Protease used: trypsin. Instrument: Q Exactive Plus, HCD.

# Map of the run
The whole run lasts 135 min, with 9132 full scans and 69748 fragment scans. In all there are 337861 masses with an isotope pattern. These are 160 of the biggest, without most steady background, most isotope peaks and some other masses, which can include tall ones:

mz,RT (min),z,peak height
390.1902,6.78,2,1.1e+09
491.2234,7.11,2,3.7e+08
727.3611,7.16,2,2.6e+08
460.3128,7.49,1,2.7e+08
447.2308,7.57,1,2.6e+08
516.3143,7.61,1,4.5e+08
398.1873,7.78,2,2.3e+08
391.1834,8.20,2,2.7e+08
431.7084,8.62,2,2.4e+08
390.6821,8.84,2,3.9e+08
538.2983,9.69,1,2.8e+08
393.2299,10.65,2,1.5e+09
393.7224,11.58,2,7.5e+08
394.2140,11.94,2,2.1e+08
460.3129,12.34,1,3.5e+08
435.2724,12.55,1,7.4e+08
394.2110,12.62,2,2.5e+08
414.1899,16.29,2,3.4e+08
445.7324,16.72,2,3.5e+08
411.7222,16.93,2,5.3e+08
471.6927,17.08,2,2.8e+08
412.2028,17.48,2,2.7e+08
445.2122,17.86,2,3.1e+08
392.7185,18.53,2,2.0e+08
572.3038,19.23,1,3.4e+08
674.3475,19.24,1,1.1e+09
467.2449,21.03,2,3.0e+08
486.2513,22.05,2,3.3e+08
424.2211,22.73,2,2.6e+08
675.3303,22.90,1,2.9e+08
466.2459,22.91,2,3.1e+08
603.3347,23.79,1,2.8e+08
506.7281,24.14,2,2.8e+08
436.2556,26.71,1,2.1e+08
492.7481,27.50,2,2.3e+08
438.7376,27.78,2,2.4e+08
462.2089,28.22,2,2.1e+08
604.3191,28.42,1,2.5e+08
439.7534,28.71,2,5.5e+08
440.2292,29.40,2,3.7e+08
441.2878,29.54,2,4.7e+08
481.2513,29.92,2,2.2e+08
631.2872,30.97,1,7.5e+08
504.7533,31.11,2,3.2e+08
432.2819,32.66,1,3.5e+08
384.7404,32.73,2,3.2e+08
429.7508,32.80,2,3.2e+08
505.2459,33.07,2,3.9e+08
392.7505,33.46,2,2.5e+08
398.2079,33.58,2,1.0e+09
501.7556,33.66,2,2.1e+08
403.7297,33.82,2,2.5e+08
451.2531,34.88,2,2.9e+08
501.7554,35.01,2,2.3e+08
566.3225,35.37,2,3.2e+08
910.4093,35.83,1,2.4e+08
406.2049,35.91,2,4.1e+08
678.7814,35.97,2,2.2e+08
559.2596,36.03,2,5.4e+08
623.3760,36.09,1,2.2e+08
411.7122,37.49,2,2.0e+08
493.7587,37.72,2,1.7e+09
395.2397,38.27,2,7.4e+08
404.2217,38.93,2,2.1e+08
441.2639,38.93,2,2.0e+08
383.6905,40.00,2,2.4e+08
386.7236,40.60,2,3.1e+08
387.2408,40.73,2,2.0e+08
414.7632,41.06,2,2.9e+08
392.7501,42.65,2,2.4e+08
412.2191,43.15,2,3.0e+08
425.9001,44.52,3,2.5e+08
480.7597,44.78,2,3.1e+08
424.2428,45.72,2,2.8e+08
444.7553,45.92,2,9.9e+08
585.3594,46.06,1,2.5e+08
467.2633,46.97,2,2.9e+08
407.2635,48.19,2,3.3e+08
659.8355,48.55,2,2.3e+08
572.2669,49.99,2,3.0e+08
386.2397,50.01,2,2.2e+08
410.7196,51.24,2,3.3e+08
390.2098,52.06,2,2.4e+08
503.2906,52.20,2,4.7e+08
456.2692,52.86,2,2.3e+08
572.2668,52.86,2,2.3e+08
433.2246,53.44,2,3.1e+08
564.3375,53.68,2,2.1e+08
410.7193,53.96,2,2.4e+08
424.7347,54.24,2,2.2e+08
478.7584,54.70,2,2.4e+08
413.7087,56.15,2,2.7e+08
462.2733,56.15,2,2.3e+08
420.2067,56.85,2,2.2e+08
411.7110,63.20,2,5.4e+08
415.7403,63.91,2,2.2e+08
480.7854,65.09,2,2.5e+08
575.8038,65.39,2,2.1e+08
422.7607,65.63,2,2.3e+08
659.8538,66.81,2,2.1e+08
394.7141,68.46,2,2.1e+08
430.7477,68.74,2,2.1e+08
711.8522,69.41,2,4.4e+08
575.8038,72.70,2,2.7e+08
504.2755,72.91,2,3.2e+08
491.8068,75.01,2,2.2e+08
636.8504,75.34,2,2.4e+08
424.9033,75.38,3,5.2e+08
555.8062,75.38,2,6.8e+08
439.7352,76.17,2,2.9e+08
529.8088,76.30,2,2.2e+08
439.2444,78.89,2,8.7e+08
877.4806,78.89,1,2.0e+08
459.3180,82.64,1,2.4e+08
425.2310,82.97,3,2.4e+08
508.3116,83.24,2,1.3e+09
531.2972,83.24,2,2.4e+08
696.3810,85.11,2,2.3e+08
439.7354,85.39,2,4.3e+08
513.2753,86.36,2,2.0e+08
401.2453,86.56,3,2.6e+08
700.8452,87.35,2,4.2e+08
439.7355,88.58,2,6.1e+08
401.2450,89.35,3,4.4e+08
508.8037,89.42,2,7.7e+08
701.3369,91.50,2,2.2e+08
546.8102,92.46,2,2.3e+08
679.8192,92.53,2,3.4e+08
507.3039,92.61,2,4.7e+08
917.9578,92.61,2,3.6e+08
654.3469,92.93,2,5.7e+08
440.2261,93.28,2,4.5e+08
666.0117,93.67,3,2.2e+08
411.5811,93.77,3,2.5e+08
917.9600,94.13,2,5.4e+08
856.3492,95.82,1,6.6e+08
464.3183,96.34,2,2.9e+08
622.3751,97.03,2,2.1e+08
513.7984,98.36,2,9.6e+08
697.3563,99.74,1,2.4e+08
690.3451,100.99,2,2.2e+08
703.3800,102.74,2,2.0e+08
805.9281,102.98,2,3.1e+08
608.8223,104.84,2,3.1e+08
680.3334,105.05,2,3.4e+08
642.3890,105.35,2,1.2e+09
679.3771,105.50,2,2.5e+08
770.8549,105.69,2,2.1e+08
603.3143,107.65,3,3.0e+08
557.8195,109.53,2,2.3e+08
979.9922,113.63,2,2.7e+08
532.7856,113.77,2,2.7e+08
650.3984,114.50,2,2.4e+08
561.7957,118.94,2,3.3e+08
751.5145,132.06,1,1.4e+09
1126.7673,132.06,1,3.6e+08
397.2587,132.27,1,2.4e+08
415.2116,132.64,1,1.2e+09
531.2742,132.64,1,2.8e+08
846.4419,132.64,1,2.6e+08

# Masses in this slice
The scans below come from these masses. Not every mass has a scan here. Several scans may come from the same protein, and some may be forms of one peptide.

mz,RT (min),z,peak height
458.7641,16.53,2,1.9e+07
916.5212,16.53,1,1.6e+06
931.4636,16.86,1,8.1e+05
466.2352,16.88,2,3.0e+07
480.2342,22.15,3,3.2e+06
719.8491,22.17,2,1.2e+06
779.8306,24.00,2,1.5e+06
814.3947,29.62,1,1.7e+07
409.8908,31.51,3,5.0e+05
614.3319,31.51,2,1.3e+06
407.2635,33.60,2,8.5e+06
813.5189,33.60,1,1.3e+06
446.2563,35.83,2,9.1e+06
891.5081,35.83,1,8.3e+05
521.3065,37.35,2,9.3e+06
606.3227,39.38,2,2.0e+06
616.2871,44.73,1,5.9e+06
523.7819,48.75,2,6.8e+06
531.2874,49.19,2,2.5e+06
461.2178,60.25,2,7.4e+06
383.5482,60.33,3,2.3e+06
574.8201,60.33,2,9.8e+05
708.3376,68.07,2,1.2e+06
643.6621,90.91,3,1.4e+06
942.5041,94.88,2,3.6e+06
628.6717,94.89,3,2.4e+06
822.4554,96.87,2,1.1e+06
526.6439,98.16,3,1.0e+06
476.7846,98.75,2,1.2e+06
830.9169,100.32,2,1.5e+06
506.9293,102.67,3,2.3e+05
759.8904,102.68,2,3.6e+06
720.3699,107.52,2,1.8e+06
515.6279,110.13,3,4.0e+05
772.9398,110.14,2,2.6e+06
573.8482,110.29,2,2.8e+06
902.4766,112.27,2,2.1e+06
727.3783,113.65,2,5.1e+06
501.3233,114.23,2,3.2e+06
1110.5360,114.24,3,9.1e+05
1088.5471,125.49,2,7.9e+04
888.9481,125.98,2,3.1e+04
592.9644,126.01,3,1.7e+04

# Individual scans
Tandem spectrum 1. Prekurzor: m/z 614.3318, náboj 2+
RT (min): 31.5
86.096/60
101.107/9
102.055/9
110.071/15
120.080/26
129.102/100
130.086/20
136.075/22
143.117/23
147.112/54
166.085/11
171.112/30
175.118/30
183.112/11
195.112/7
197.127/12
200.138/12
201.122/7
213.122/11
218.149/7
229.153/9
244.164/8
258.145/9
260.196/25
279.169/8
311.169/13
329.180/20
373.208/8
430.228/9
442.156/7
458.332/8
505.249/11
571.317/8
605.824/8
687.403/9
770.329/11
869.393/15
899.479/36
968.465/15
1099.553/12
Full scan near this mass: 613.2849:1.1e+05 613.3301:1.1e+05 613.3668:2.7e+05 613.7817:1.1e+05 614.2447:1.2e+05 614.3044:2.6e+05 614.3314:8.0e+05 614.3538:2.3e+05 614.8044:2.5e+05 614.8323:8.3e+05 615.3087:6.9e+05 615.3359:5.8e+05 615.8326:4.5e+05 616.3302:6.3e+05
Identified fragments: 147.112 is y1; 260.196 is y2; 458.332 is y4; 687.403 is y7; 899.479 is y9; 1099.553 is y11; 200.138 is b2; 329.180 is b3; 770.329 is b8; 869.393 is b9; 968.465 is b10; 129.102 is y1-H2O; 130.086 is y1-NH3; 183.112 is b2-NH3; 311.169 is b3-H2O; 101.107 is a1; 605.824 is precursor-NH3++; 442.156 is int. PDGGD; 86.096 is immonium L/I; 102.055 is immonium E
Putative peptide: KAEPDGGDVVLK, probability 0.99

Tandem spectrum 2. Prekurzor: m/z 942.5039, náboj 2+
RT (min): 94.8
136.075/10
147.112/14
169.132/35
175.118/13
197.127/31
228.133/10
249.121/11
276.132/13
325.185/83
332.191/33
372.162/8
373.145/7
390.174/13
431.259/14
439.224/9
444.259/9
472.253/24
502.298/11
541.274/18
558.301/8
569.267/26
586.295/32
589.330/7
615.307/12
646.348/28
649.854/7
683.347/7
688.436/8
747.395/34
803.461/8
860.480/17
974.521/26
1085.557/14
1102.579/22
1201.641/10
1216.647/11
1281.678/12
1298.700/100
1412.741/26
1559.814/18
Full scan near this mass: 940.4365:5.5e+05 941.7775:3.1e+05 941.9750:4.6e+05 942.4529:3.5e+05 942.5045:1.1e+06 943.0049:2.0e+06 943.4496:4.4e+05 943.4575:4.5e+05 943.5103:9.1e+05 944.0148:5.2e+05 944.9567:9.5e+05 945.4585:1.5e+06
Identified fragments: 147.112 is y1; 332.191 is y3; 431.259 is y4; 502.298 is y5; 589.330 is y6; 646.348 is y7; 747.395 is y8; 860.480 is y9; 974.521 is y10; 1102.579 is y11; 1201.641 is y12; 1298.700 is y13; 649.854 is y13++; 1412.741 is y14; 1559.814 is y15; 197.127 is b2; 325.185 is b3; 472.253 is b4; 586.295 is b5; 683.347 is b6; 1085.557 is y11-NH3; 1281.678 is y13-NH3; 569.267 is b5-NH3; 169.132 is a2; 444.259 is a4; 558.301 is a5; 228.133 is int. VQ; 276.132 is int. QF; 390.174 is int. QFN
Putative peptide: PVQFNPVQNLTGSAVGQK, probability 0.99

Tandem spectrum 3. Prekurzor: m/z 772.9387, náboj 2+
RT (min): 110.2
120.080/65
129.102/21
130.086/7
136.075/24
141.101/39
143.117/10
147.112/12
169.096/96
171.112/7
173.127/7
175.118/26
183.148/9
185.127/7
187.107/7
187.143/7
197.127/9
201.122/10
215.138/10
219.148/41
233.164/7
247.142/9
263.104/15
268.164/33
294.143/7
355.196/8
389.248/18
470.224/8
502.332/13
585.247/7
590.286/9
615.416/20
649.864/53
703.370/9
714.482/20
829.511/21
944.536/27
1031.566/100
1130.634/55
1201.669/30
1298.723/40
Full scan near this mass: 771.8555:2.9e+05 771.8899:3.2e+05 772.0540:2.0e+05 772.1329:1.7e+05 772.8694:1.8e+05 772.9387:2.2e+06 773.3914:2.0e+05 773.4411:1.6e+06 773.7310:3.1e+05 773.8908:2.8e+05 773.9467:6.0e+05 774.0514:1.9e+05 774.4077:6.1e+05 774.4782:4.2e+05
Identified fragments: 175.118 is y1; 389.248 is y3; 502.332 is y4; 615.416 is y5; 714.482 is y6; 829.511 is y7; 944.536 is y8; 1031.566 is y9; 1130.634 is y10; 1201.669 is y11; 1298.723 is y12; 649.864 is y12++; 247.142 is b2; 219.148 is a2; 141.101 is int. PA-CO; 143.117 is int. AV-CO; 169.096 is int. PA; 171.112 is int. AV; 187.107 is int. VS; 187.143 is int. IT-CO; 197.127 is int. VP; 215.138 is int. IT; 268.164 is int. VPA; 355.196 is int. PAVS; 470.224 is int. PAVSD; 585.247 is int. PAVSDD; 120.080 is immonium F
Putative peptide: FVPAVSDDVLITIR, probability 0.99

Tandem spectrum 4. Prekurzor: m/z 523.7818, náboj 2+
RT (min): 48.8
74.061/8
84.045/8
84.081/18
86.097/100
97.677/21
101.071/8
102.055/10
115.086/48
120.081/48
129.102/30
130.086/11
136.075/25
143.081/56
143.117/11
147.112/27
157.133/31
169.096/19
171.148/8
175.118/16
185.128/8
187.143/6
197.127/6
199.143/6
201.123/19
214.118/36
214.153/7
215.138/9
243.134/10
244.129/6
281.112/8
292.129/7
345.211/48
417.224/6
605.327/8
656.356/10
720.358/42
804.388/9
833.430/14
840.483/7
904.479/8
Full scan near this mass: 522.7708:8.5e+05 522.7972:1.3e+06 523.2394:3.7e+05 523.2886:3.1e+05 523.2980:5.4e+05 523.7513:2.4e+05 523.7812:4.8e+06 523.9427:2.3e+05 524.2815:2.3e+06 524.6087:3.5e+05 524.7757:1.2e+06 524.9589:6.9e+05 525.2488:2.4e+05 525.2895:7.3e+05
Identified fragments: 147.112 is y1; 345.211 is y3; 605.327 is y5; 720.358 is y6; 417.224 is y7++; 904.479 is y8; 143.081 is b2; 214.118 is b3; 129.102 is y1-H2O; 130.086 is y1-NH3; 656.356 is y6-CH4SO; 840.483 is y8-CH4SO; 115.086 is a2; 157.133 is int. AL-CO; 185.128 is int. AL; 74.061 is immonium T; 84.081 is immonium K-NH3; 86.097 is immonium L/I
Putative peptide: AAALN(+0.98)M(+15.99)IPTK, probability 0.99

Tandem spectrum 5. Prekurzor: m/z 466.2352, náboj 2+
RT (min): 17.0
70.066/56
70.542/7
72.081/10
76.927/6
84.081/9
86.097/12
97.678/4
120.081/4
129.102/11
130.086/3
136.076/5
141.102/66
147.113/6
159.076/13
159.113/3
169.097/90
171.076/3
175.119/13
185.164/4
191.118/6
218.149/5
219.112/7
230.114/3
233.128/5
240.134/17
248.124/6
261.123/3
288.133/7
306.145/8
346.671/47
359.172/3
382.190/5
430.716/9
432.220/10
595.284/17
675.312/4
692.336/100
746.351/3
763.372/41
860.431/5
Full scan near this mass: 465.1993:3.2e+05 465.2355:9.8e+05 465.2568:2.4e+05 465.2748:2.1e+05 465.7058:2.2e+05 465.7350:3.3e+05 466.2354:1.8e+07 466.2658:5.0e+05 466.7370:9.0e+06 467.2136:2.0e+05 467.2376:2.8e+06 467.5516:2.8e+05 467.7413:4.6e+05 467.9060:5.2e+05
Identified fragments: 175.119 is y1; 432.220 is y3; 595.284 is y4; 692.336 is y5; 346.671 is y5++; 763.372 is y6; 382.190 is y6++; 860.431 is y7; 430.716 is y7++; 169.097 is b2; 240.134 is b3; 675.312 is y5-NH3; 746.351 is y6-NH3; 141.102 is a2; 233.128 is int. PY-CO; 261.123 is int. PY; 70.066 is immonium P; 136.076 is immonium Y
Putative peptide: APAPYQER, probability 0.99

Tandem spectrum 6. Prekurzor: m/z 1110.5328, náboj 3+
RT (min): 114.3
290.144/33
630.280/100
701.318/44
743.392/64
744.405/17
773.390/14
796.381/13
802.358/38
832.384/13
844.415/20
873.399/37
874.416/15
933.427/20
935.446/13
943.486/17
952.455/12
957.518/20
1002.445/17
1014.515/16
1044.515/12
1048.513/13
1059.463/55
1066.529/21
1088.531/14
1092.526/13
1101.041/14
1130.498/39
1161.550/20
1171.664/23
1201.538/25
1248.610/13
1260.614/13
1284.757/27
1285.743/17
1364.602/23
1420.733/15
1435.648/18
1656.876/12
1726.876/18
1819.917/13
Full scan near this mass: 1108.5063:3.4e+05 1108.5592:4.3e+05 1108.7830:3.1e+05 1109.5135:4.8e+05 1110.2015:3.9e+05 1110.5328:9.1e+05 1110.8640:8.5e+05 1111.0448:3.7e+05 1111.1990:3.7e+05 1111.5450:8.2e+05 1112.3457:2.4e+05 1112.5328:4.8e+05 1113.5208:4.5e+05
Identified fragments: no assignments
Putative peptide: not identified

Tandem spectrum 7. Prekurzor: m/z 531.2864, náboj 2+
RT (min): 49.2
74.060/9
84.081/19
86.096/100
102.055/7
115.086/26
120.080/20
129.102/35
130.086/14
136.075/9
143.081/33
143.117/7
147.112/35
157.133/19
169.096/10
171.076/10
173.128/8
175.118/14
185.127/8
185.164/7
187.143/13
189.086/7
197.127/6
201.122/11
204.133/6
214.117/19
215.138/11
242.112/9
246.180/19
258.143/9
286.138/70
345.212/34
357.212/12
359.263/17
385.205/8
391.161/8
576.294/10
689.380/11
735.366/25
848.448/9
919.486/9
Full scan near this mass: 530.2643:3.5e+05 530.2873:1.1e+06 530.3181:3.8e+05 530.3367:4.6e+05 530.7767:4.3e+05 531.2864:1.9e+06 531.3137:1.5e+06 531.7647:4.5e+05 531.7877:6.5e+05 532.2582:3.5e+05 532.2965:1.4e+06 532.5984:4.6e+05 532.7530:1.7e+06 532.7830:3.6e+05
Compared with scan 4, the neutral mass is about 15.01 Da heavier. Shared peaks include that scan's b2, b3, y1 and y3. Shifted by that mass: scan 4's y6 to 735.366, y8 to 919.486.
Identified fragments: 147.112 is y1; 345.212 is y3; 735.366 is y6; 848.448 is y7; 919.486 is y8; 143.081 is b2; 214.117 is b3; 129.102 is y1-H2O; 130.086 is y1-NH3; 115.086 is a2; 157.133 is int. AL-CO; 185.127 is int. AL; 391.161 is int. LNM(+31.99); 74.060 is immonium T; 84.081 is immonium K-NH3; 86.096 is immonium L/I
Putative peptide: AAALNM(+31.99)IPTK, probability 0.85

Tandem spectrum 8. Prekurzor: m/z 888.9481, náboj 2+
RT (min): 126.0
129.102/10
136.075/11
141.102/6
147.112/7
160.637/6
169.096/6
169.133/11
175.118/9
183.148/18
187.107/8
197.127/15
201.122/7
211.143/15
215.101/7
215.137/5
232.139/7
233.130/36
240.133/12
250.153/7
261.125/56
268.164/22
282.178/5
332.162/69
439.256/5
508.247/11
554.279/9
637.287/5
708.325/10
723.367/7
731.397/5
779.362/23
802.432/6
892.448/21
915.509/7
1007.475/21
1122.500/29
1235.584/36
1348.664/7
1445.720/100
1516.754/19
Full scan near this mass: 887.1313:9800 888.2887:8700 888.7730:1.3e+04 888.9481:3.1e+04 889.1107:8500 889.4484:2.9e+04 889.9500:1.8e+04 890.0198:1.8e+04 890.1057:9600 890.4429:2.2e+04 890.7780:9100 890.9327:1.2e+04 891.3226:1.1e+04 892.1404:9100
Identified fragments: 175.118 is y1; 232.139 is y2; 508.247 is y4; 637.287 is y5; 708.325 is y6; 779.362 is y7; 892.448 is y8; 1007.475 is y9; 1122.500 is y10; 1235.584 is y11; 1348.664 is y12; 1445.720 is y13; 723.367 is y13++; 1516.754 is y14; 261.125 is b2; 332.162 is b3; 197.127 is b2-CH4SO; 268.164 is b3-CH4SO; 233.130 is a2; 141.102 is int. AP-CO; 169.096 is int. AP; 183.148 is int. PI-CO; 211.143 is int. PI; 282.178 is int. IAP; 554.279 is int. PILDD
Putative peptide: M(+15.99)IAPILDDIAAEFEGR, probability 0.99

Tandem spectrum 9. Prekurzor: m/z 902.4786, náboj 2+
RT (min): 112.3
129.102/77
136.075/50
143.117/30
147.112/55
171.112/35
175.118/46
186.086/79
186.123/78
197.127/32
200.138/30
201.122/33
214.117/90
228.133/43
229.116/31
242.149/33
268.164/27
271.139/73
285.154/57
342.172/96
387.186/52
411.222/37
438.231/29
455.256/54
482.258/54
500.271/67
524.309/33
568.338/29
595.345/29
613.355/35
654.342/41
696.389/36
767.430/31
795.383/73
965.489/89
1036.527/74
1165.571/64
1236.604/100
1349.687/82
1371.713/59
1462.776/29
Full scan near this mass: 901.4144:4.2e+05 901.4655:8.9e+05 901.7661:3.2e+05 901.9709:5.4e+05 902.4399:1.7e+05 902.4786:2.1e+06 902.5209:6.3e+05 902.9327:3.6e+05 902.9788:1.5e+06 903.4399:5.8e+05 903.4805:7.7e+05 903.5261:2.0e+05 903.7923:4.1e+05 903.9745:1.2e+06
Identified fragments: 147.112 is y1; 795.383 is y7; 965.489 is y9; 1036.527 is y10; 1165.571 is y11; 1236.604 is y12; 1349.687 is y13; 1462.776 is y14; 214.117 is b2; 271.139 is b3; 342.172 is b4; 455.256 is b5; 568.338 is b6; 129.102 is y1-H2O; 438.231 is b5-NH3; 186.123 is a2; 143.117 is int. GL-CO; 171.112 is int. GL; 228.133 is int. VGA; 242.149 is int. GAI; 136.075 is immonium Y
Putative peptide: NVGAILAEAGLGYDDVVK, probability 0.99

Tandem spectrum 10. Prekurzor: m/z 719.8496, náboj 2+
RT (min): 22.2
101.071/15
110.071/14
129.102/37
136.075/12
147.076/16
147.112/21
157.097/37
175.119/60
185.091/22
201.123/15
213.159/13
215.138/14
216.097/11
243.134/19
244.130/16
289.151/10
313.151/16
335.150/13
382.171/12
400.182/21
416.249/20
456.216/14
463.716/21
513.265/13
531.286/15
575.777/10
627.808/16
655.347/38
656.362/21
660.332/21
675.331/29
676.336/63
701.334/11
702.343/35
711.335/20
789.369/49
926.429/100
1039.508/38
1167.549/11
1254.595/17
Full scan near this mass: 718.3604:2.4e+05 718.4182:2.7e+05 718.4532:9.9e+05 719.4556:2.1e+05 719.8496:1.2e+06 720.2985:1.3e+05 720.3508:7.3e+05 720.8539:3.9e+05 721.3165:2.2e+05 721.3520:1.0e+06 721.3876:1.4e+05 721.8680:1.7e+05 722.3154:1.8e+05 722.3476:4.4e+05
Identified fragments: 175.119 is y1; 531.286 is y4; 660.332 is y5; 789.369 is y6; 926.429 is y7; 463.716 is y7++; 1039.508 is y8; 1254.595 is y10; 627.808 is y10++; 676.336 is y11++; 185.091 is b2; 400.182 is b4; 513.265 is b5; 575.777 is y9-NH3++; 382.171 is b4-H2O; 157.097 is a2; 244.130 is a3; 711.335 is precursor-NH3++; 216.097 is int. SQ; 313.151 is int. PSQ; 101.071 is immonium Q; 110.071 is immonium H
Putative peptide: SPSQLHEEQVER, probability 0.99

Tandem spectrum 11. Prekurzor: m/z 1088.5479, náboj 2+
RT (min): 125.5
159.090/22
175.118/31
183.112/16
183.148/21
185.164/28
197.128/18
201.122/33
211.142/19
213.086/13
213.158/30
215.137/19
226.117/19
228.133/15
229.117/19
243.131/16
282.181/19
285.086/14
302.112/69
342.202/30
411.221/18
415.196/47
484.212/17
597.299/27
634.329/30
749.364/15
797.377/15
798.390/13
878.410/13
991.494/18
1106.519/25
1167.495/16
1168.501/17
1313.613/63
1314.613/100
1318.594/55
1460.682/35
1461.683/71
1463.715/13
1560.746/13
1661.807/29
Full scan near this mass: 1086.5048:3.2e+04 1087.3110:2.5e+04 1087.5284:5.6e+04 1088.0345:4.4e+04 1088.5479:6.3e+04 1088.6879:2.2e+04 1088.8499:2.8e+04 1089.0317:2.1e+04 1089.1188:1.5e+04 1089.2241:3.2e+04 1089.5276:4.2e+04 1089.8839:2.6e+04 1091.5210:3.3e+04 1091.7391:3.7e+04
Identified fragments: 797.377 is y6; 1313.613 is y11; 1460.682 is y12; 302.112 is b2; 415.196 is b3; 597.299 is b5-H2O; 159.090 is immonium W; 1314.613 is y11 M+1; 1461.683 is y12 M+1
Putative peptide: WDLVTVFPQSGFYC(+57.02)VLDK via the M+2 peak, probability 0.85

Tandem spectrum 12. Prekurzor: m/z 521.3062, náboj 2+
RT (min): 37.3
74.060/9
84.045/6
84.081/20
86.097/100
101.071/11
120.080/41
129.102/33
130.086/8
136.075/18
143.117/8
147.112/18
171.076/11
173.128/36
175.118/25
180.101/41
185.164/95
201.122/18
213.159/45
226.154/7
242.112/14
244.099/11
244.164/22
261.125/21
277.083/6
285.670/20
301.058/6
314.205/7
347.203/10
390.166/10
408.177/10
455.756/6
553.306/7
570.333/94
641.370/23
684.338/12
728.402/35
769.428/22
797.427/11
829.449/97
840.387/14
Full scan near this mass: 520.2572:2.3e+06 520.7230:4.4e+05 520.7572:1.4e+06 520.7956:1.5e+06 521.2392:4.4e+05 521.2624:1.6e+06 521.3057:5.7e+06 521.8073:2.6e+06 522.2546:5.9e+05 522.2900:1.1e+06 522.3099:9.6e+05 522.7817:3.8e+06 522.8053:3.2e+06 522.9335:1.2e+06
Identified fragments: 175.118 is y1; 570.333 is y5; 285.670 is y5++; 641.370 is y6; 728.402 is y7; 829.449 is y8; 213.159 is b2; 314.205 is b3; 553.306 is y5-NH3; 455.756 is y9-H2O++; 185.164 is a2; 173.128 is int. VT-CO; 201.122 is int. VT; 74.060 is immonium T; 84.045 is immonium Q-NH3; 86.097 is immonium L/I; 101.071 is immonium Q
Putative peptide: LVTSAPAQVR, probability 0.99

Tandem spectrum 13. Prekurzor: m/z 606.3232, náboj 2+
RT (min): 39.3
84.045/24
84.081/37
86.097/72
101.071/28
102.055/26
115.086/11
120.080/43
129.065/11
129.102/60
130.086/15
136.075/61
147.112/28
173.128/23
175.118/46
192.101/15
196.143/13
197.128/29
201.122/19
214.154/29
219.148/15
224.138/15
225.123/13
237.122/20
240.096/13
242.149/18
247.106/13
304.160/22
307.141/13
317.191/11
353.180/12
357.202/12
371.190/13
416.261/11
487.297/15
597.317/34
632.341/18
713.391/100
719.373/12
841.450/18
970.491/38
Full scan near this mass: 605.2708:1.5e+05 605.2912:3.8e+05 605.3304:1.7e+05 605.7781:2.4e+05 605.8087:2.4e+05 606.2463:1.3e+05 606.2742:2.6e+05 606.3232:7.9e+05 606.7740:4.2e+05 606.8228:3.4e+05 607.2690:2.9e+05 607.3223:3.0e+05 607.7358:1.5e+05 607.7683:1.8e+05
Identified fragments: 175.118 is y1; 317.191 is y3; 416.261 is y4; 487.297 is y5; 713.391 is y7; 357.202 is y7++; 841.450 is y8; 970.491 is y9; 242.149 is b2; 371.190 is b3; 224.138 is b2-H2O; 225.123 is b2-NH3; 353.180 is b3-H2O; 101.071 is a1; 214.154 is a2; 597.317 is precursor-H2O++; 84.045 is immonium E-H2O; 86.097 is immonium L/I; 102.055 is immonium E
Putative peptide: QLEQPEAVAAR, probability 0.99

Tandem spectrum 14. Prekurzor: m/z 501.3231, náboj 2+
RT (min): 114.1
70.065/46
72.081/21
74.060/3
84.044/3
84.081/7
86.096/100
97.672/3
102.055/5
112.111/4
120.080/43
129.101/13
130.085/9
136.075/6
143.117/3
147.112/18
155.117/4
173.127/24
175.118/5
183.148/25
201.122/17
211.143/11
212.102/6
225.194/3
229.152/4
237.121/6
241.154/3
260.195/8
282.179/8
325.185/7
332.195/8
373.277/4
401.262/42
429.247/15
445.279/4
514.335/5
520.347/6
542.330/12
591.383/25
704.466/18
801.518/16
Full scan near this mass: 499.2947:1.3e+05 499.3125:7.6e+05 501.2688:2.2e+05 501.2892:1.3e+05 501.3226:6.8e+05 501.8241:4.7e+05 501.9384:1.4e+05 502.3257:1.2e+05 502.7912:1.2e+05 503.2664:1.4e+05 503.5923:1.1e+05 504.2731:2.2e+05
Identified fragments: 147.112 is y1; 260.195 is y2; 373.277 is y3; 520.347 is y4; 591.383 is y5; 704.466 is y6; 801.518 is y7; 401.262 is y7++; 201.122 is b2; 129.101 is y1-H2O; 130.085 is y1-NH3; 173.127 is a2; 183.148 is int. PL-CO; 211.143 is int. PL; 282.179 is int. PLA; 332.195 is int. LAF; 429.247 is int. PLAF; 445.279 is int. LAFI; 542.330 is int. PLAFI; 70.065 is immonium P; 84.081 is immonium K-NH3; 86.096 is immonium L/I; 120.080 is immonium F
Putative peptide: LSPLAFIIK, probability 0.99

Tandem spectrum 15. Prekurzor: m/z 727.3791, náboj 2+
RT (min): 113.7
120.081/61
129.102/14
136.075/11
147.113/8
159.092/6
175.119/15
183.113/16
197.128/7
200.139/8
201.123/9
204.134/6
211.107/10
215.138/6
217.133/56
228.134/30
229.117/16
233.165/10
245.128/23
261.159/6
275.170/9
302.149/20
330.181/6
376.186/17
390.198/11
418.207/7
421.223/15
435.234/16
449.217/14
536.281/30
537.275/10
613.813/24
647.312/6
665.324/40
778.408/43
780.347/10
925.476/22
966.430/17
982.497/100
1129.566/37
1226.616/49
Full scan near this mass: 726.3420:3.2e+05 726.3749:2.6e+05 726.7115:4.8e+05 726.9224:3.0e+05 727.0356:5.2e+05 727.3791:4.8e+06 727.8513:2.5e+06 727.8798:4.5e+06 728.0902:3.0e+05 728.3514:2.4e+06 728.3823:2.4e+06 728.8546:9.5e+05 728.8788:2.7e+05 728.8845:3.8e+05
Identified fragments: no assignments
Putative peptide: unknown

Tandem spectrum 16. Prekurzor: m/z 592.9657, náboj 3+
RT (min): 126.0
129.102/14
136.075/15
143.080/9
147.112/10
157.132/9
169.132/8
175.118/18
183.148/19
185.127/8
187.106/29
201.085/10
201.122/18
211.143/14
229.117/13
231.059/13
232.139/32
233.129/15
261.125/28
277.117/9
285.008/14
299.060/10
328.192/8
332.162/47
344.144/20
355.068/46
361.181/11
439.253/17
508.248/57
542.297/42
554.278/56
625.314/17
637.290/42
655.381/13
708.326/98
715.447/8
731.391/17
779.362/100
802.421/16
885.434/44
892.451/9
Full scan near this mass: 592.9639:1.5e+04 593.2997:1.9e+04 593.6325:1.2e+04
The same neutral mass as scan 8, in a different charge state and at about the same time. The peaks in common include that scan's b3, y1, y2, y4, y5, y6, y7 and y8.
Identified fragments: 175.118 is y1; 232.139 is y2; 361.181 is y3; 508.248 is y4; 637.290 is y5; 708.326 is y6; 779.362 is y7; 892.451 is y8; 261.125 is b2; 332.162 is b3; 542.297 is b5; 655.381 is b6; 885.434 is b8; 233.129 is a2; 143.080 is int. AA; 157.132 is int. IA-CO; 183.148 is int. PI-CO; 185.127 is int. IA; 201.085 is int. AE; 201.122 is int. LD-CO; 211.143 is int. PI; 229.117 is int. LD; 231.059 is int. DD; 277.117 is int. EF; 344.144 is int. LDD; 439.253 is int. PILD; 554.278 is int. PILDD
Putative peptide: M(+15.99)IAPILDDIAAEFEGR, probability 0.99

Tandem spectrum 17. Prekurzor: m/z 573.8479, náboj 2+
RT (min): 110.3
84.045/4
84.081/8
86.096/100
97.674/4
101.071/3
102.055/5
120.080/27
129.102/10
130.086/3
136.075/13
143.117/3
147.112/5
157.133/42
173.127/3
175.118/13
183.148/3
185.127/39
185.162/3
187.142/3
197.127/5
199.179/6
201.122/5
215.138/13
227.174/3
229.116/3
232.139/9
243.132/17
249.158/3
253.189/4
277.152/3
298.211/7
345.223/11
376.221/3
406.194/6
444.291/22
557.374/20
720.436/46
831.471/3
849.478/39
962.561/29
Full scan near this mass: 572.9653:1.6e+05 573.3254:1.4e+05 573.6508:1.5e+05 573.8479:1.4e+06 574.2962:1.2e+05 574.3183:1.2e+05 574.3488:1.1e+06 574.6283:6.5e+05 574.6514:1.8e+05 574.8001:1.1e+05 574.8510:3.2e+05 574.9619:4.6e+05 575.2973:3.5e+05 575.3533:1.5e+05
Identified fragments: 175.118 is y1; 232.139 is y2; 345.223 is y3; 444.291 is y4; 557.374 is y5; 720.436 is y6; 849.478 is y7; 962.561 is y8; 185.127 is b2; 298.211 is b3; 831.471 is y7-H2O; 157.133 is a2; 199.179 is int. LL-CO; 215.138 is int. LE-CO; 227.174 is int. LL; 243.132 is int. LE; 249.158 is int. YL-CO; 277.152 is int. YL; 376.221 is int. YLV; 406.194 is int. LEY; 84.045 is immonium E-H2O; 86.096 is immonium L/I; 102.055 is immonium E; 136.075 is immonium Y
Putative peptide: ALLEYLVIGR, probability 0.99

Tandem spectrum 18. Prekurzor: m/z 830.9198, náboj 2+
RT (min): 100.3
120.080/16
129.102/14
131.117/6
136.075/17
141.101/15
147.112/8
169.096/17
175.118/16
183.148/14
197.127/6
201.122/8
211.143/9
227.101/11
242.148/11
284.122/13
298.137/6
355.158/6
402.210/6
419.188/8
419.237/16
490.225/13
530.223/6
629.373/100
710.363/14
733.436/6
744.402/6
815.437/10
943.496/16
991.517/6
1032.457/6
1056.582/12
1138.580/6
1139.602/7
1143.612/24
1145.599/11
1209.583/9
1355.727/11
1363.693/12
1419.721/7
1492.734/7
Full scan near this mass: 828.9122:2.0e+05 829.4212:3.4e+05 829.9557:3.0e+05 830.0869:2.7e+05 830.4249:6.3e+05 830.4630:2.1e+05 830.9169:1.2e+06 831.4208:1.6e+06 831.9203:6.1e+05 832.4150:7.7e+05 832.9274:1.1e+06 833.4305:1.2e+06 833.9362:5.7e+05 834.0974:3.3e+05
Identified fragments: 175.118 is y1; 419.237 is y3; 629.373 is y5; 744.402 is y6; 815.437 is y7; 943.496 is y8; 1056.582 is y9; 1143.612 is y10; 1363.693 is y12; 1492.734 is y13; 169.096 is b2; 298.137 is b3; 355.158 is b4; 1032.457 is b10; 402.210 is y3-NH3; 141.101 is a2; 183.148 is int. PL-CO; 201.122 is int. SL; 211.143 is int. PL; 227.101 is int. PE; 242.148 is int. LQ; 284.122 is int. PEG; 120.080 is immonium F; 136.075 is immonium Y
Putative peptide: APEGYSLQADPLPFR, probability 0.99

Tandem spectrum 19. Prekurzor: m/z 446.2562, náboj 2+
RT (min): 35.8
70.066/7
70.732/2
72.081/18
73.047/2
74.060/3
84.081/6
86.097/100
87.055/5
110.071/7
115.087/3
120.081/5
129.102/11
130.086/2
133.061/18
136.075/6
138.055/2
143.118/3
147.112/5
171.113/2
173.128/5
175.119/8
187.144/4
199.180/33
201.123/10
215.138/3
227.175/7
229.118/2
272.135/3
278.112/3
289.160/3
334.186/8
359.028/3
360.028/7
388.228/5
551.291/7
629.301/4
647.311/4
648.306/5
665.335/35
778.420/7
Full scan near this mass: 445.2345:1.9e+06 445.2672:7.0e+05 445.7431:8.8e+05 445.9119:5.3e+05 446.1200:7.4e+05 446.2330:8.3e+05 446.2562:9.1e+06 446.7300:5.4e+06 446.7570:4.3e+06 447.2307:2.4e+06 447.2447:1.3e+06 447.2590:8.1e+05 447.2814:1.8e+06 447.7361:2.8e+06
Identified fragments: 175.119 is y1; 289.160 is y2; 388.228 is y3; 551.291 is y4; 665.335 is y5; 778.420 is y6; 227.175 is b2; 272.135 is y2-NH3; 648.306 is y5-NH3; 199.180 is a2; 278.112 is int. NY; 72.081 is immonium V; 86.097 is immonium L/I; 87.055 is immonium N; 136.075 is immonium Y
Putative peptide: IINYVNR, probability 0.95

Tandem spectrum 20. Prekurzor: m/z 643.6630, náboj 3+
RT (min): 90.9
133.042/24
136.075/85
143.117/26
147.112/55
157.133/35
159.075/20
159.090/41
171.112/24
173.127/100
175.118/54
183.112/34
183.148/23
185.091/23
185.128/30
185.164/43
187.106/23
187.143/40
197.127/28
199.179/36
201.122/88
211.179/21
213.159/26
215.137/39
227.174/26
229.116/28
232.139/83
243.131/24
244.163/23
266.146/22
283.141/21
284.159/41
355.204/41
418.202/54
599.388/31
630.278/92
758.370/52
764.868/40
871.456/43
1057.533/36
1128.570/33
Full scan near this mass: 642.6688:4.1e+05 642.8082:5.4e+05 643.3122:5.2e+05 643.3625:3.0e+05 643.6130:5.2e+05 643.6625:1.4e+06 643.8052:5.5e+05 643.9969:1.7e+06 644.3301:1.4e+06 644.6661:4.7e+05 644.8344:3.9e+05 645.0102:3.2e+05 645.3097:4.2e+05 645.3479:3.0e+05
Identified fragments: 175.118 is y1; 232.139 is y2; 418.202 is y4; 630.278 is y6; 758.370 is y7; 871.456 is y8; 1057.533 is y9; 1128.570 is y10; 764.868 is y14++; 201.122 is b2; 183.112 is b2-H2O; 284.159 is b3-H2O; 173.127 is a2; 157.133 is int. IA-CO; 185.128 is int. IA; 229.116 is int. DI; 159.090 is immonium W
Putative peptide: VTTVGDDIAWIKPDAN(+0.98)GR, probability 0.98

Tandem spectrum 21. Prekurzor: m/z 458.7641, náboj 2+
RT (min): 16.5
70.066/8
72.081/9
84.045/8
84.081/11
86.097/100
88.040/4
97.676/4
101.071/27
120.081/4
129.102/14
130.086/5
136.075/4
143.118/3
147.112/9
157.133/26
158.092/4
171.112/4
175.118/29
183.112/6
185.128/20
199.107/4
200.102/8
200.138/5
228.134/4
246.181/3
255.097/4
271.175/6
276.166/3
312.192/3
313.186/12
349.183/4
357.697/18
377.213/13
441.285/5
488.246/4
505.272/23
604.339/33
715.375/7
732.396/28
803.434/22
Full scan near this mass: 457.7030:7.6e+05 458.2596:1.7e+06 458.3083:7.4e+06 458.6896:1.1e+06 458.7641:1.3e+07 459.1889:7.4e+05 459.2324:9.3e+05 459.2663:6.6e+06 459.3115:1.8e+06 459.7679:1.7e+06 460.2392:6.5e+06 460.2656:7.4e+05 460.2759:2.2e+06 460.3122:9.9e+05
Identified fragments: 175.118 is y1; 276.166 is y2; 377.213 is y3; 505.272 is y4; 604.339 is y5; 732.396 is y6; 803.434 is y7; 185.128 is b2; 313.186 is b3; 158.092 is y1-NH3; 488.246 is y4-NH3; 715.375 is y6-NH3; 357.697 is y6-H2O++; 157.133 is a2; 200.102 is int. AQ; 200.138 is int. QV-CO; 228.134 is int. QV; 72.081 is immonium V; 84.045 is immonium Q-NH3; 86.097 is immonium L/I; 101.071 is immonium Q
Putative peptide: IAQVQTTR, probability 0.98

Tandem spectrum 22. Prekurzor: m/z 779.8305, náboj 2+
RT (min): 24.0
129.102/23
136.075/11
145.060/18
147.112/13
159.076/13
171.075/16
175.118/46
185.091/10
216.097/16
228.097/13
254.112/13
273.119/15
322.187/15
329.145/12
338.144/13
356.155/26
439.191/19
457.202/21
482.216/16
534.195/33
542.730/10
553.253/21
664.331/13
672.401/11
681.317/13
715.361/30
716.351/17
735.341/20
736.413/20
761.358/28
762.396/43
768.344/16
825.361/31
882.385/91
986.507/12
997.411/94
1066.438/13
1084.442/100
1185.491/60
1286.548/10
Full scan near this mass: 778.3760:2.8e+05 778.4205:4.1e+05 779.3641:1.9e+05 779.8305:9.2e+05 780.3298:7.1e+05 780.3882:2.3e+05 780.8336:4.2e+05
Identified fragments: 175.118 is y1; 322.187 is y2; 482.216 is y3; 553.253 is y4; 681.317 is y5; 768.344 is y6; 825.361 is y7; 882.385 is y8; 997.411 is y9; 1084.442 is y10; 542.730 is y10++; 1185.491 is y11; 1286.548 is y12; 145.060 is b2; 216.097 is b3; 273.119 is b4; 1066.438 is y10-H2O; 356.155 is b5-H2O; 457.202 is b6-H2O; 159.076 is int. GT
Putative peptide: SGAGTTSDGGSQAC(+57.02)FR, probability 0.99

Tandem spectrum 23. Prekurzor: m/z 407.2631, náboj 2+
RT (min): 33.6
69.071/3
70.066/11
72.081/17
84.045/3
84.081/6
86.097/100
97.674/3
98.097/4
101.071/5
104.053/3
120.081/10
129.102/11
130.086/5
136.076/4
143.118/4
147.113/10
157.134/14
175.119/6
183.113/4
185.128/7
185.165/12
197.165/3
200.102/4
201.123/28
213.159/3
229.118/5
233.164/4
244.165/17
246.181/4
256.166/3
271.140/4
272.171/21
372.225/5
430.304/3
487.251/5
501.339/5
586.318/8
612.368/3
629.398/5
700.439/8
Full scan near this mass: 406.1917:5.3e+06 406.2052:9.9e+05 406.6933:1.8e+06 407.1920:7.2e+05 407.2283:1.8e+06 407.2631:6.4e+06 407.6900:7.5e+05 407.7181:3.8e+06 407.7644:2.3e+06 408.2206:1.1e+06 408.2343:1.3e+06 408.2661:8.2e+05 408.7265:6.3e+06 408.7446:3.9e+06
Identified fragments: 147.113 is y1; 246.181 is y2; 430.304 is y4; 501.339 is y5; 629.398 is y6; 700.439 is y7; 185.128 is b2; 129.102 is y1-H2O; 130.086 is y1-NH3; 612.368 is y6-NH3; 157.134 is a2; 185.165 is int. LV-CO; 200.102 is int. AQ; 213.159 is int. LV; 256.166 is int. AAL; 271.140 is int. AQA; 72.081 is immonium V; 84.045 is immonium Q-NH3; 84.081 is immonium K-NH3; 86.097 is immonium L/I; 101.071 is immonium Q
Putative peptide: IAQAALVK, probability 0.99

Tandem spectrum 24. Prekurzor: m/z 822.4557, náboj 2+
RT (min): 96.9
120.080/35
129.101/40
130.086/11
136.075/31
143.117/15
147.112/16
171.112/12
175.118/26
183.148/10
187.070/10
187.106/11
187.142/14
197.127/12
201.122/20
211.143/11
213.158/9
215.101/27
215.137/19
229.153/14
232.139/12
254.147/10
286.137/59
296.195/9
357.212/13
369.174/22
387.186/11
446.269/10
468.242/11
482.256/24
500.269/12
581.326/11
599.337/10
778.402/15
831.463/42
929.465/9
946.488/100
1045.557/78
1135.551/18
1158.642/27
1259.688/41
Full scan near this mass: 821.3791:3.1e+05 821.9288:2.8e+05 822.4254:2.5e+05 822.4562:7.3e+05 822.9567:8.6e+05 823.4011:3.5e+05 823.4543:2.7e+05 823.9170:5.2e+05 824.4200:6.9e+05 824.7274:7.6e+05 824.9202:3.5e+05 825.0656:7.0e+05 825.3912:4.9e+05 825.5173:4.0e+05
Identified fragments: 175.118 is y1; 232.139 is y2; 446.269 is y4; 831.463 is y8; 946.488 is y9; 1045.557 is y10; 1158.642 is y11; 1259.688 is y12; 215.101 is b2; 286.137 is b3; 599.337 is b6; 929.465 is y9-NH3; 468.242 is b5-H2O; 581.326 is b6-H2O; 187.106 is a2; 143.117 is int. AV-CO; 171.112 is int. AV; 187.070 is int. DA; 187.142 is int. TL-CO; 197.127 is int. TL-H2O; 201.122 is int. VT; 213.158 is int. LV; 215.137 is int. TL; 387.186 is int. DAVT
Putative peptide: VDAVTLVDGNTLTIGR, probability 0.99

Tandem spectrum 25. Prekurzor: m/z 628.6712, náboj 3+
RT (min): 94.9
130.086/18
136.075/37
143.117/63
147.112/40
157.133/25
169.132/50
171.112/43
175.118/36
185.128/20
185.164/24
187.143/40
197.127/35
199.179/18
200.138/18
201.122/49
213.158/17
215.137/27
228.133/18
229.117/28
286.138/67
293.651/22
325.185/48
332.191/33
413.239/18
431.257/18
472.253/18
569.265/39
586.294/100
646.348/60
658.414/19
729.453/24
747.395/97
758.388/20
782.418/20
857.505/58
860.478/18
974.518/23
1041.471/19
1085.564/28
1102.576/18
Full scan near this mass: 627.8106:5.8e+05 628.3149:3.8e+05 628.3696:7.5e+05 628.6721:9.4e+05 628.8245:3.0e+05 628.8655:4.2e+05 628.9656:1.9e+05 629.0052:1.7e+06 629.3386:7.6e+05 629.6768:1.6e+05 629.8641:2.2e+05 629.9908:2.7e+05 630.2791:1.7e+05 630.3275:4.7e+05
Same neutral mass as scan 2, at another charge and at about the same time. The peaks in common include that scan's y1, y3, y4, y7, y8, y9, y10 and y11.
Identified fragments: 147.112 is y1; 332.191 is y3; 431.257 is y4; 646.348 is y7; 747.395 is y8; 860.478 is y9; 974.518 is y10; 1102.576 is y11; 197.127 is b2; 325.185 is b3; 472.253 is b4; 586.294 is b5; 782.418 is b7; 130.086 is y1-NH3; 569.265 is b5-NH3; 169.132 is a2; 143.117 is int. AV-CO; 171.112 is int. AV; 187.143 is int. LT-CO; 200.138 is int. VQ-CO; 215.137 is int. LT; 228.133 is int. VQ
Putative peptide: PVQFNPVQNLTGSAVGQK, probability 0.99

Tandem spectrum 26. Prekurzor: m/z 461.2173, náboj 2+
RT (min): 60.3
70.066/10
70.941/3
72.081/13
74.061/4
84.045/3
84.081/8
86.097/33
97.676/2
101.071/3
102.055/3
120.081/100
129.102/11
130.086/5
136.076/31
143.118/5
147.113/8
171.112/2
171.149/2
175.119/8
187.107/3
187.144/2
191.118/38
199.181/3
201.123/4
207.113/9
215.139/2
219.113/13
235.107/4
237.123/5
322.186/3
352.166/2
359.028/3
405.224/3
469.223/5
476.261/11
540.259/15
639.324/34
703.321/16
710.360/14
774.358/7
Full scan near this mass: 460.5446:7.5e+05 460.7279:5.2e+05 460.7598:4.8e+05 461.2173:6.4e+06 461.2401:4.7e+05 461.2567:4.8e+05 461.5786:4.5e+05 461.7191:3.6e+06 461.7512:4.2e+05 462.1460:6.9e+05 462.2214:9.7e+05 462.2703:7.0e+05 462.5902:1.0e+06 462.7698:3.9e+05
Identified fragments: 175.119 is y1; 322.186 is y2; 469.223 is y3; 540.259 is y4; 703.321 is y5; 352.166 is y5++; 774.358 is y6; 219.113 is b2; 405.224 is y3-CH4SO; 476.261 is y4-CH4SO; 639.324 is y5-CH4SO; 710.360 is y6-CH4SO; 191.118 is a2; 207.113 is int. AY-CO; 235.107 is int. AY; 120.081 is immonium F; 136.076 is immonium Y
Putative peptide: FAYAM(+15.99)FR, probability 0.99

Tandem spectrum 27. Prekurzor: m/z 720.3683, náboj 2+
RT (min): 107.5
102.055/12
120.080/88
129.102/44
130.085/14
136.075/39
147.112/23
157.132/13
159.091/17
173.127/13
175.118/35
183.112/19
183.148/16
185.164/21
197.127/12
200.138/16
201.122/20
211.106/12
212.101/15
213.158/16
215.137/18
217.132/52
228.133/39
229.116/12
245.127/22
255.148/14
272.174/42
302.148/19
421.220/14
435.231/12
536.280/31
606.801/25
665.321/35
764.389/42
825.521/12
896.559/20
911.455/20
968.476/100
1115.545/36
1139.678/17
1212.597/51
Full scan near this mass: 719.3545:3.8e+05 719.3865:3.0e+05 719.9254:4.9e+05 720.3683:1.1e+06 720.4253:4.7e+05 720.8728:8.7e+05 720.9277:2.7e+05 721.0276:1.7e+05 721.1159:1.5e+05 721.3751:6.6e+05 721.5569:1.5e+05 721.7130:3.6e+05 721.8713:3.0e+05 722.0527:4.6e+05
Identified fragments: 175.118 is y1; 435.231 is y3; 536.280 is y4; 665.321 is y5; 764.389 is y6; 911.455 is y7; 968.476 is y8; 1115.545 is y9; 1212.597 is y10; 606.801 is y10++; 228.133 is b2; 211.106 is b2-NH3; 200.138 is a2; 201.122 is int. VE-CO; 212.101 is int. NP; 217.132 is int. PF-CO; 229.116 is int. VE; 245.127 is int. PF; 302.148 is int. PFG; 102.055 is immonium E; 120.080 is immonium F; 136.075 is immonium Y
Putative peptide: INPFGFVETPYR, probability 0.99

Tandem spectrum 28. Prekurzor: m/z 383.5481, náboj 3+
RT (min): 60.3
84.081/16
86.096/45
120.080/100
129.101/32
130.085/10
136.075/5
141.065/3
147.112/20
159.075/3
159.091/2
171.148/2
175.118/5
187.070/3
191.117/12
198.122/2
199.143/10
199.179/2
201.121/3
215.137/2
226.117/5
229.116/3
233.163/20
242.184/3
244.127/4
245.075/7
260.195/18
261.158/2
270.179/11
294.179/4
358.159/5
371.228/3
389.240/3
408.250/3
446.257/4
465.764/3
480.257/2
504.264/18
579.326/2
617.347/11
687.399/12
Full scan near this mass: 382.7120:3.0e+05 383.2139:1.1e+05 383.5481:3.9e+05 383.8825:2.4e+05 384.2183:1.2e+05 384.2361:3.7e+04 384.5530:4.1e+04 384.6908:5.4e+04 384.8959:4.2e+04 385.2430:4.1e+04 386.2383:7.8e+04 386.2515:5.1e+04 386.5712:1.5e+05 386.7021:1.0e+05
Identified fragments: 147.112 is y1; 260.195 is y2; 389.240 is y3; 446.257 is y4; 687.399 is y7; 408.250 is y8++; 465.764 is y9++; 129.101 is y1-H2O; 130.085 is y1-NH3; 242.184 is y2-H2O; 371.228 is y3-H2O; 191.117 is a2; 159.075 is int. GQ(+0.98)-CO; 187.070 is int. GQ(+0.98); 244.127 is int. N(+0.98)K; 84.081 is immonium K-NH3; 86.096 is immonium L/I; 120.080 is immonium F
Putative peptide: AFN(+0.98)KGALGQ(+0.98)LK, probability 0.98

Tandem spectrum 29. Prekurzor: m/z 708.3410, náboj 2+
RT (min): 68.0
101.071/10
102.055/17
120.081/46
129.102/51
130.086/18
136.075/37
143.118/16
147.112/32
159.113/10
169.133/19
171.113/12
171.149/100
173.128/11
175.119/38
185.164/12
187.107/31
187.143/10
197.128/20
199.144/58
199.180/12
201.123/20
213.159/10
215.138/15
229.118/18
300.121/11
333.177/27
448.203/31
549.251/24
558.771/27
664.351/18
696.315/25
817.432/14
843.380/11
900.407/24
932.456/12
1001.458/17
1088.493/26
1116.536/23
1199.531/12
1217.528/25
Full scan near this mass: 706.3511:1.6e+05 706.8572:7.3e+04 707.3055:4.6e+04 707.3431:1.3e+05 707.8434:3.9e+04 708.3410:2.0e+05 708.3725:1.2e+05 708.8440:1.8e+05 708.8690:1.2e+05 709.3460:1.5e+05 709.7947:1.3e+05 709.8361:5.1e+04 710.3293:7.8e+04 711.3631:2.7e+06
Identified fragments: 147.112 is y1; 333.177 is y3; 448.203 is y4; 549.251 is y5; 696.315 is y6; 843.380 is y7; 900.407 is y8; 1001.458 is y9; 1088.493 is y10; 1217.528 is y11; 199.144 is b2; 129.102 is y1-H2O; 130.086 is y1-NH3; 171.149 is a2; 201.123 is int. VE-CO; 229.118 is int. VE; 102.055 is immonium E; 120.081 is immonium F
Putative peptide: VVESTGFFTDGEK, probability 0.99

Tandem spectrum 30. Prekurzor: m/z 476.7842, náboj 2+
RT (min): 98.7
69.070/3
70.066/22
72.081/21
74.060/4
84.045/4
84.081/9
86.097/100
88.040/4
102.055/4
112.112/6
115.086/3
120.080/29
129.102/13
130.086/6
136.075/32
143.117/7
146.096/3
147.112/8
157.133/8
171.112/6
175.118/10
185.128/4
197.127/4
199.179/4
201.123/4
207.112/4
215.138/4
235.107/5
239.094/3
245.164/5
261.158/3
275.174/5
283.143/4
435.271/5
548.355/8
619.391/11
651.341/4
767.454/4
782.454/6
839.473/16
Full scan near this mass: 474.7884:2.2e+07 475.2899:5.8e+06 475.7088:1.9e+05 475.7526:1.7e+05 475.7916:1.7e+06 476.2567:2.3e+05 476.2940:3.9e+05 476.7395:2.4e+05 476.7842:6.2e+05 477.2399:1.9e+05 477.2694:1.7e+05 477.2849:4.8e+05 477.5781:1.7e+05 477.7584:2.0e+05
Identified fragments: 175.118 is y1; 435.271 is y3; 548.355 is y4; 619.391 is y5; 782.454 is y6; 839.473 is y7; 171.112 is b2; 143.117 is a2; 157.133 is int. AL-CO; 185.128 is int. AL; 207.112 is int. YA-CO; 235.107 is int. YA; 261.158 is int. LF; 86.097 is immonium L/I; 120.080 is immonium F; 136.075 is immonium Y
Putative peptide: IGYALLFR, probability 0.99

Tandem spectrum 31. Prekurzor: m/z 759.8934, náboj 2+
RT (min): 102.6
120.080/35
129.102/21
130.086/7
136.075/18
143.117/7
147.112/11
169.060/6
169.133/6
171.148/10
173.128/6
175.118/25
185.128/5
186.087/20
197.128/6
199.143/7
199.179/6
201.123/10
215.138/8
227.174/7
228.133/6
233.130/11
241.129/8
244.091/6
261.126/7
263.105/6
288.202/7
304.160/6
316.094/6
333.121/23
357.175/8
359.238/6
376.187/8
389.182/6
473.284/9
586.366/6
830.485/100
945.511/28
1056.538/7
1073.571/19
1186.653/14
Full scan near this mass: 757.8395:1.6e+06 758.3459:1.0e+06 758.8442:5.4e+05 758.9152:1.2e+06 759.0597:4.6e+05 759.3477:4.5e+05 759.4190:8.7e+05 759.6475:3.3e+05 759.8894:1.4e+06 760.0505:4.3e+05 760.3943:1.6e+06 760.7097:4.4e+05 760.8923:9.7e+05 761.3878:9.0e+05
Identified fragments: 175.118 is y1; 288.202 is y2; 359.238 is y3; 473.284 is y4; 586.366 is y5; 830.485 is y7; 945.511 is y8; 1073.571 is y9; 1186.653 is y10; 186.087 is b2; 333.121 is b3; 1056.538 is y9-NH3; 169.060 is b2-NH3; 316.094 is b3-NH3; 185.128 is int. AL; 228.133 is int. LN; 233.130 is int. M(+15.99)L-CO; 244.091 is int. QD; 261.126 is int. M(+15.99)L; 357.175 is int. LQD; 389.182 is int. QM(+15.99)L; 120.080 is immonium F
Putative peptide: GQM(+15.99)LQDPFLNALR, probability 0.99

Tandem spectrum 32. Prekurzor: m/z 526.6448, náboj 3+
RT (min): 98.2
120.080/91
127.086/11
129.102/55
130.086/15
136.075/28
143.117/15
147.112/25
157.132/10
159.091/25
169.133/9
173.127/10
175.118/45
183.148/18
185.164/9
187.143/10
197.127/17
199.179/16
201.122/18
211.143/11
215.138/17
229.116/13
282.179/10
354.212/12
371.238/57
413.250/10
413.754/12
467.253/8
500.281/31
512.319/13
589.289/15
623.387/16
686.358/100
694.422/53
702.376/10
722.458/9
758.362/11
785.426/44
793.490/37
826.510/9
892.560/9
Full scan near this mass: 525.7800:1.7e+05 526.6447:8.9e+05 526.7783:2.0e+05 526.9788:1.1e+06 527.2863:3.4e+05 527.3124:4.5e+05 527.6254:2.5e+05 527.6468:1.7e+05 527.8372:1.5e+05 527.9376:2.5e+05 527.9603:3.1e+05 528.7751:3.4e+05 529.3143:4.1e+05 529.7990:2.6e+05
Identified fragments: 175.118 is y1; 371.238 is y3; 500.281 is y4; 686.358 is y5; 785.426 is y6; 413.250 is b5; 623.387 is b7; 694.422 is b8; 793.490 is b9; 892.560 is b10; 354.212 is y3-NH3; 211.143 is b2-NH3; 169.133 is int. PV-CO; 197.127 is int. PV; 282.179 is int. PLA; 159.091 is immonium W
Putative peptide: KVGAGPLAVVWEPVR, probability 0.99

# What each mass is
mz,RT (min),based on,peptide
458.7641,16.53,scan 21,IAQVQTTR
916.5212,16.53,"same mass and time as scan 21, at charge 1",IAQVQTTR
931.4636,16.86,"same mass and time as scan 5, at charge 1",APAPYQER
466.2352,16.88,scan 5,APAPYQER
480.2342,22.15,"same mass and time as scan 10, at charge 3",SPSQLHEEQVER
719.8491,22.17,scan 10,SPSQLHEEQVER
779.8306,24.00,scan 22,SGAGTTSDGGSQAC(+57.02)FR
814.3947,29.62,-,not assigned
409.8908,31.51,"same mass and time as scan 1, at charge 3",KAEPDGGDVVLK
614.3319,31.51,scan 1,KAEPDGGDVVLK
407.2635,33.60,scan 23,IAQAALVK
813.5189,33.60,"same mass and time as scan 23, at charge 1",IAQAALVK
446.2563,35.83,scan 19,IINYVNR
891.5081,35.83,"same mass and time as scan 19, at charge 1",IINYVNR
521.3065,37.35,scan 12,LVTSAPAQVR
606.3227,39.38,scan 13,QLEQPEAVAAR
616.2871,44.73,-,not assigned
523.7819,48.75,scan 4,AAALN(+0.98)M(+15.99)IPTK
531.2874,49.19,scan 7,AAALNM(+31.99)IPTK
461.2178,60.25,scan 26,FAYAM(+15.99)FR
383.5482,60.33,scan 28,AFN(+0.98)KGALGQ(+0.98)LK
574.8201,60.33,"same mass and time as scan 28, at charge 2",AFN(+0.98)KGALGQ(+0.98)LK
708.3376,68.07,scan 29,VVESTGFFTDGEK
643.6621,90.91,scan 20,VTTVGDDIAWIKPDAN(+0.98)GR
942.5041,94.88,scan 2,PVQFNPVQNLTGSAVGQK
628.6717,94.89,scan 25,PVQFNPVQNLTGSAVGQK
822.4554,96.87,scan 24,VDAVTLVDGNTLTIGR
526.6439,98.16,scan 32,KVGAGPLAVVWEPVR
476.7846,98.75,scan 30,IGYALLFR
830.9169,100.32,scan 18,APEGYSLQADPLPFR
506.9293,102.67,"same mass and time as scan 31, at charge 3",GQM(+15.99)LQDPFLNALR
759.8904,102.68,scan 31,GQM(+15.99)LQDPFLNALR
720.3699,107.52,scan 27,INPFGFVETPYR
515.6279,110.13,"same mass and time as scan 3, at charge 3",FVPAVSDDVLITIR
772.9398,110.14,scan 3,FVPAVSDDVLITIR
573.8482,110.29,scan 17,ALLEYLVIGR
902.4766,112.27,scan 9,NVGAILAEAGLGYDDVVK
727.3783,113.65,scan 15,not assigned
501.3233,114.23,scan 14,LSPLAFIIK
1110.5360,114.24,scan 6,not assigned
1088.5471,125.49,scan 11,WDLVTVFPQSGFYC(+57.02)VLDK via the M+2 peak
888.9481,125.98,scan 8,M(+15.99)IAPILDDIAAEFEGR
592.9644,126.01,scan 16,M(+15.99)IAPILDDIAAEFEGR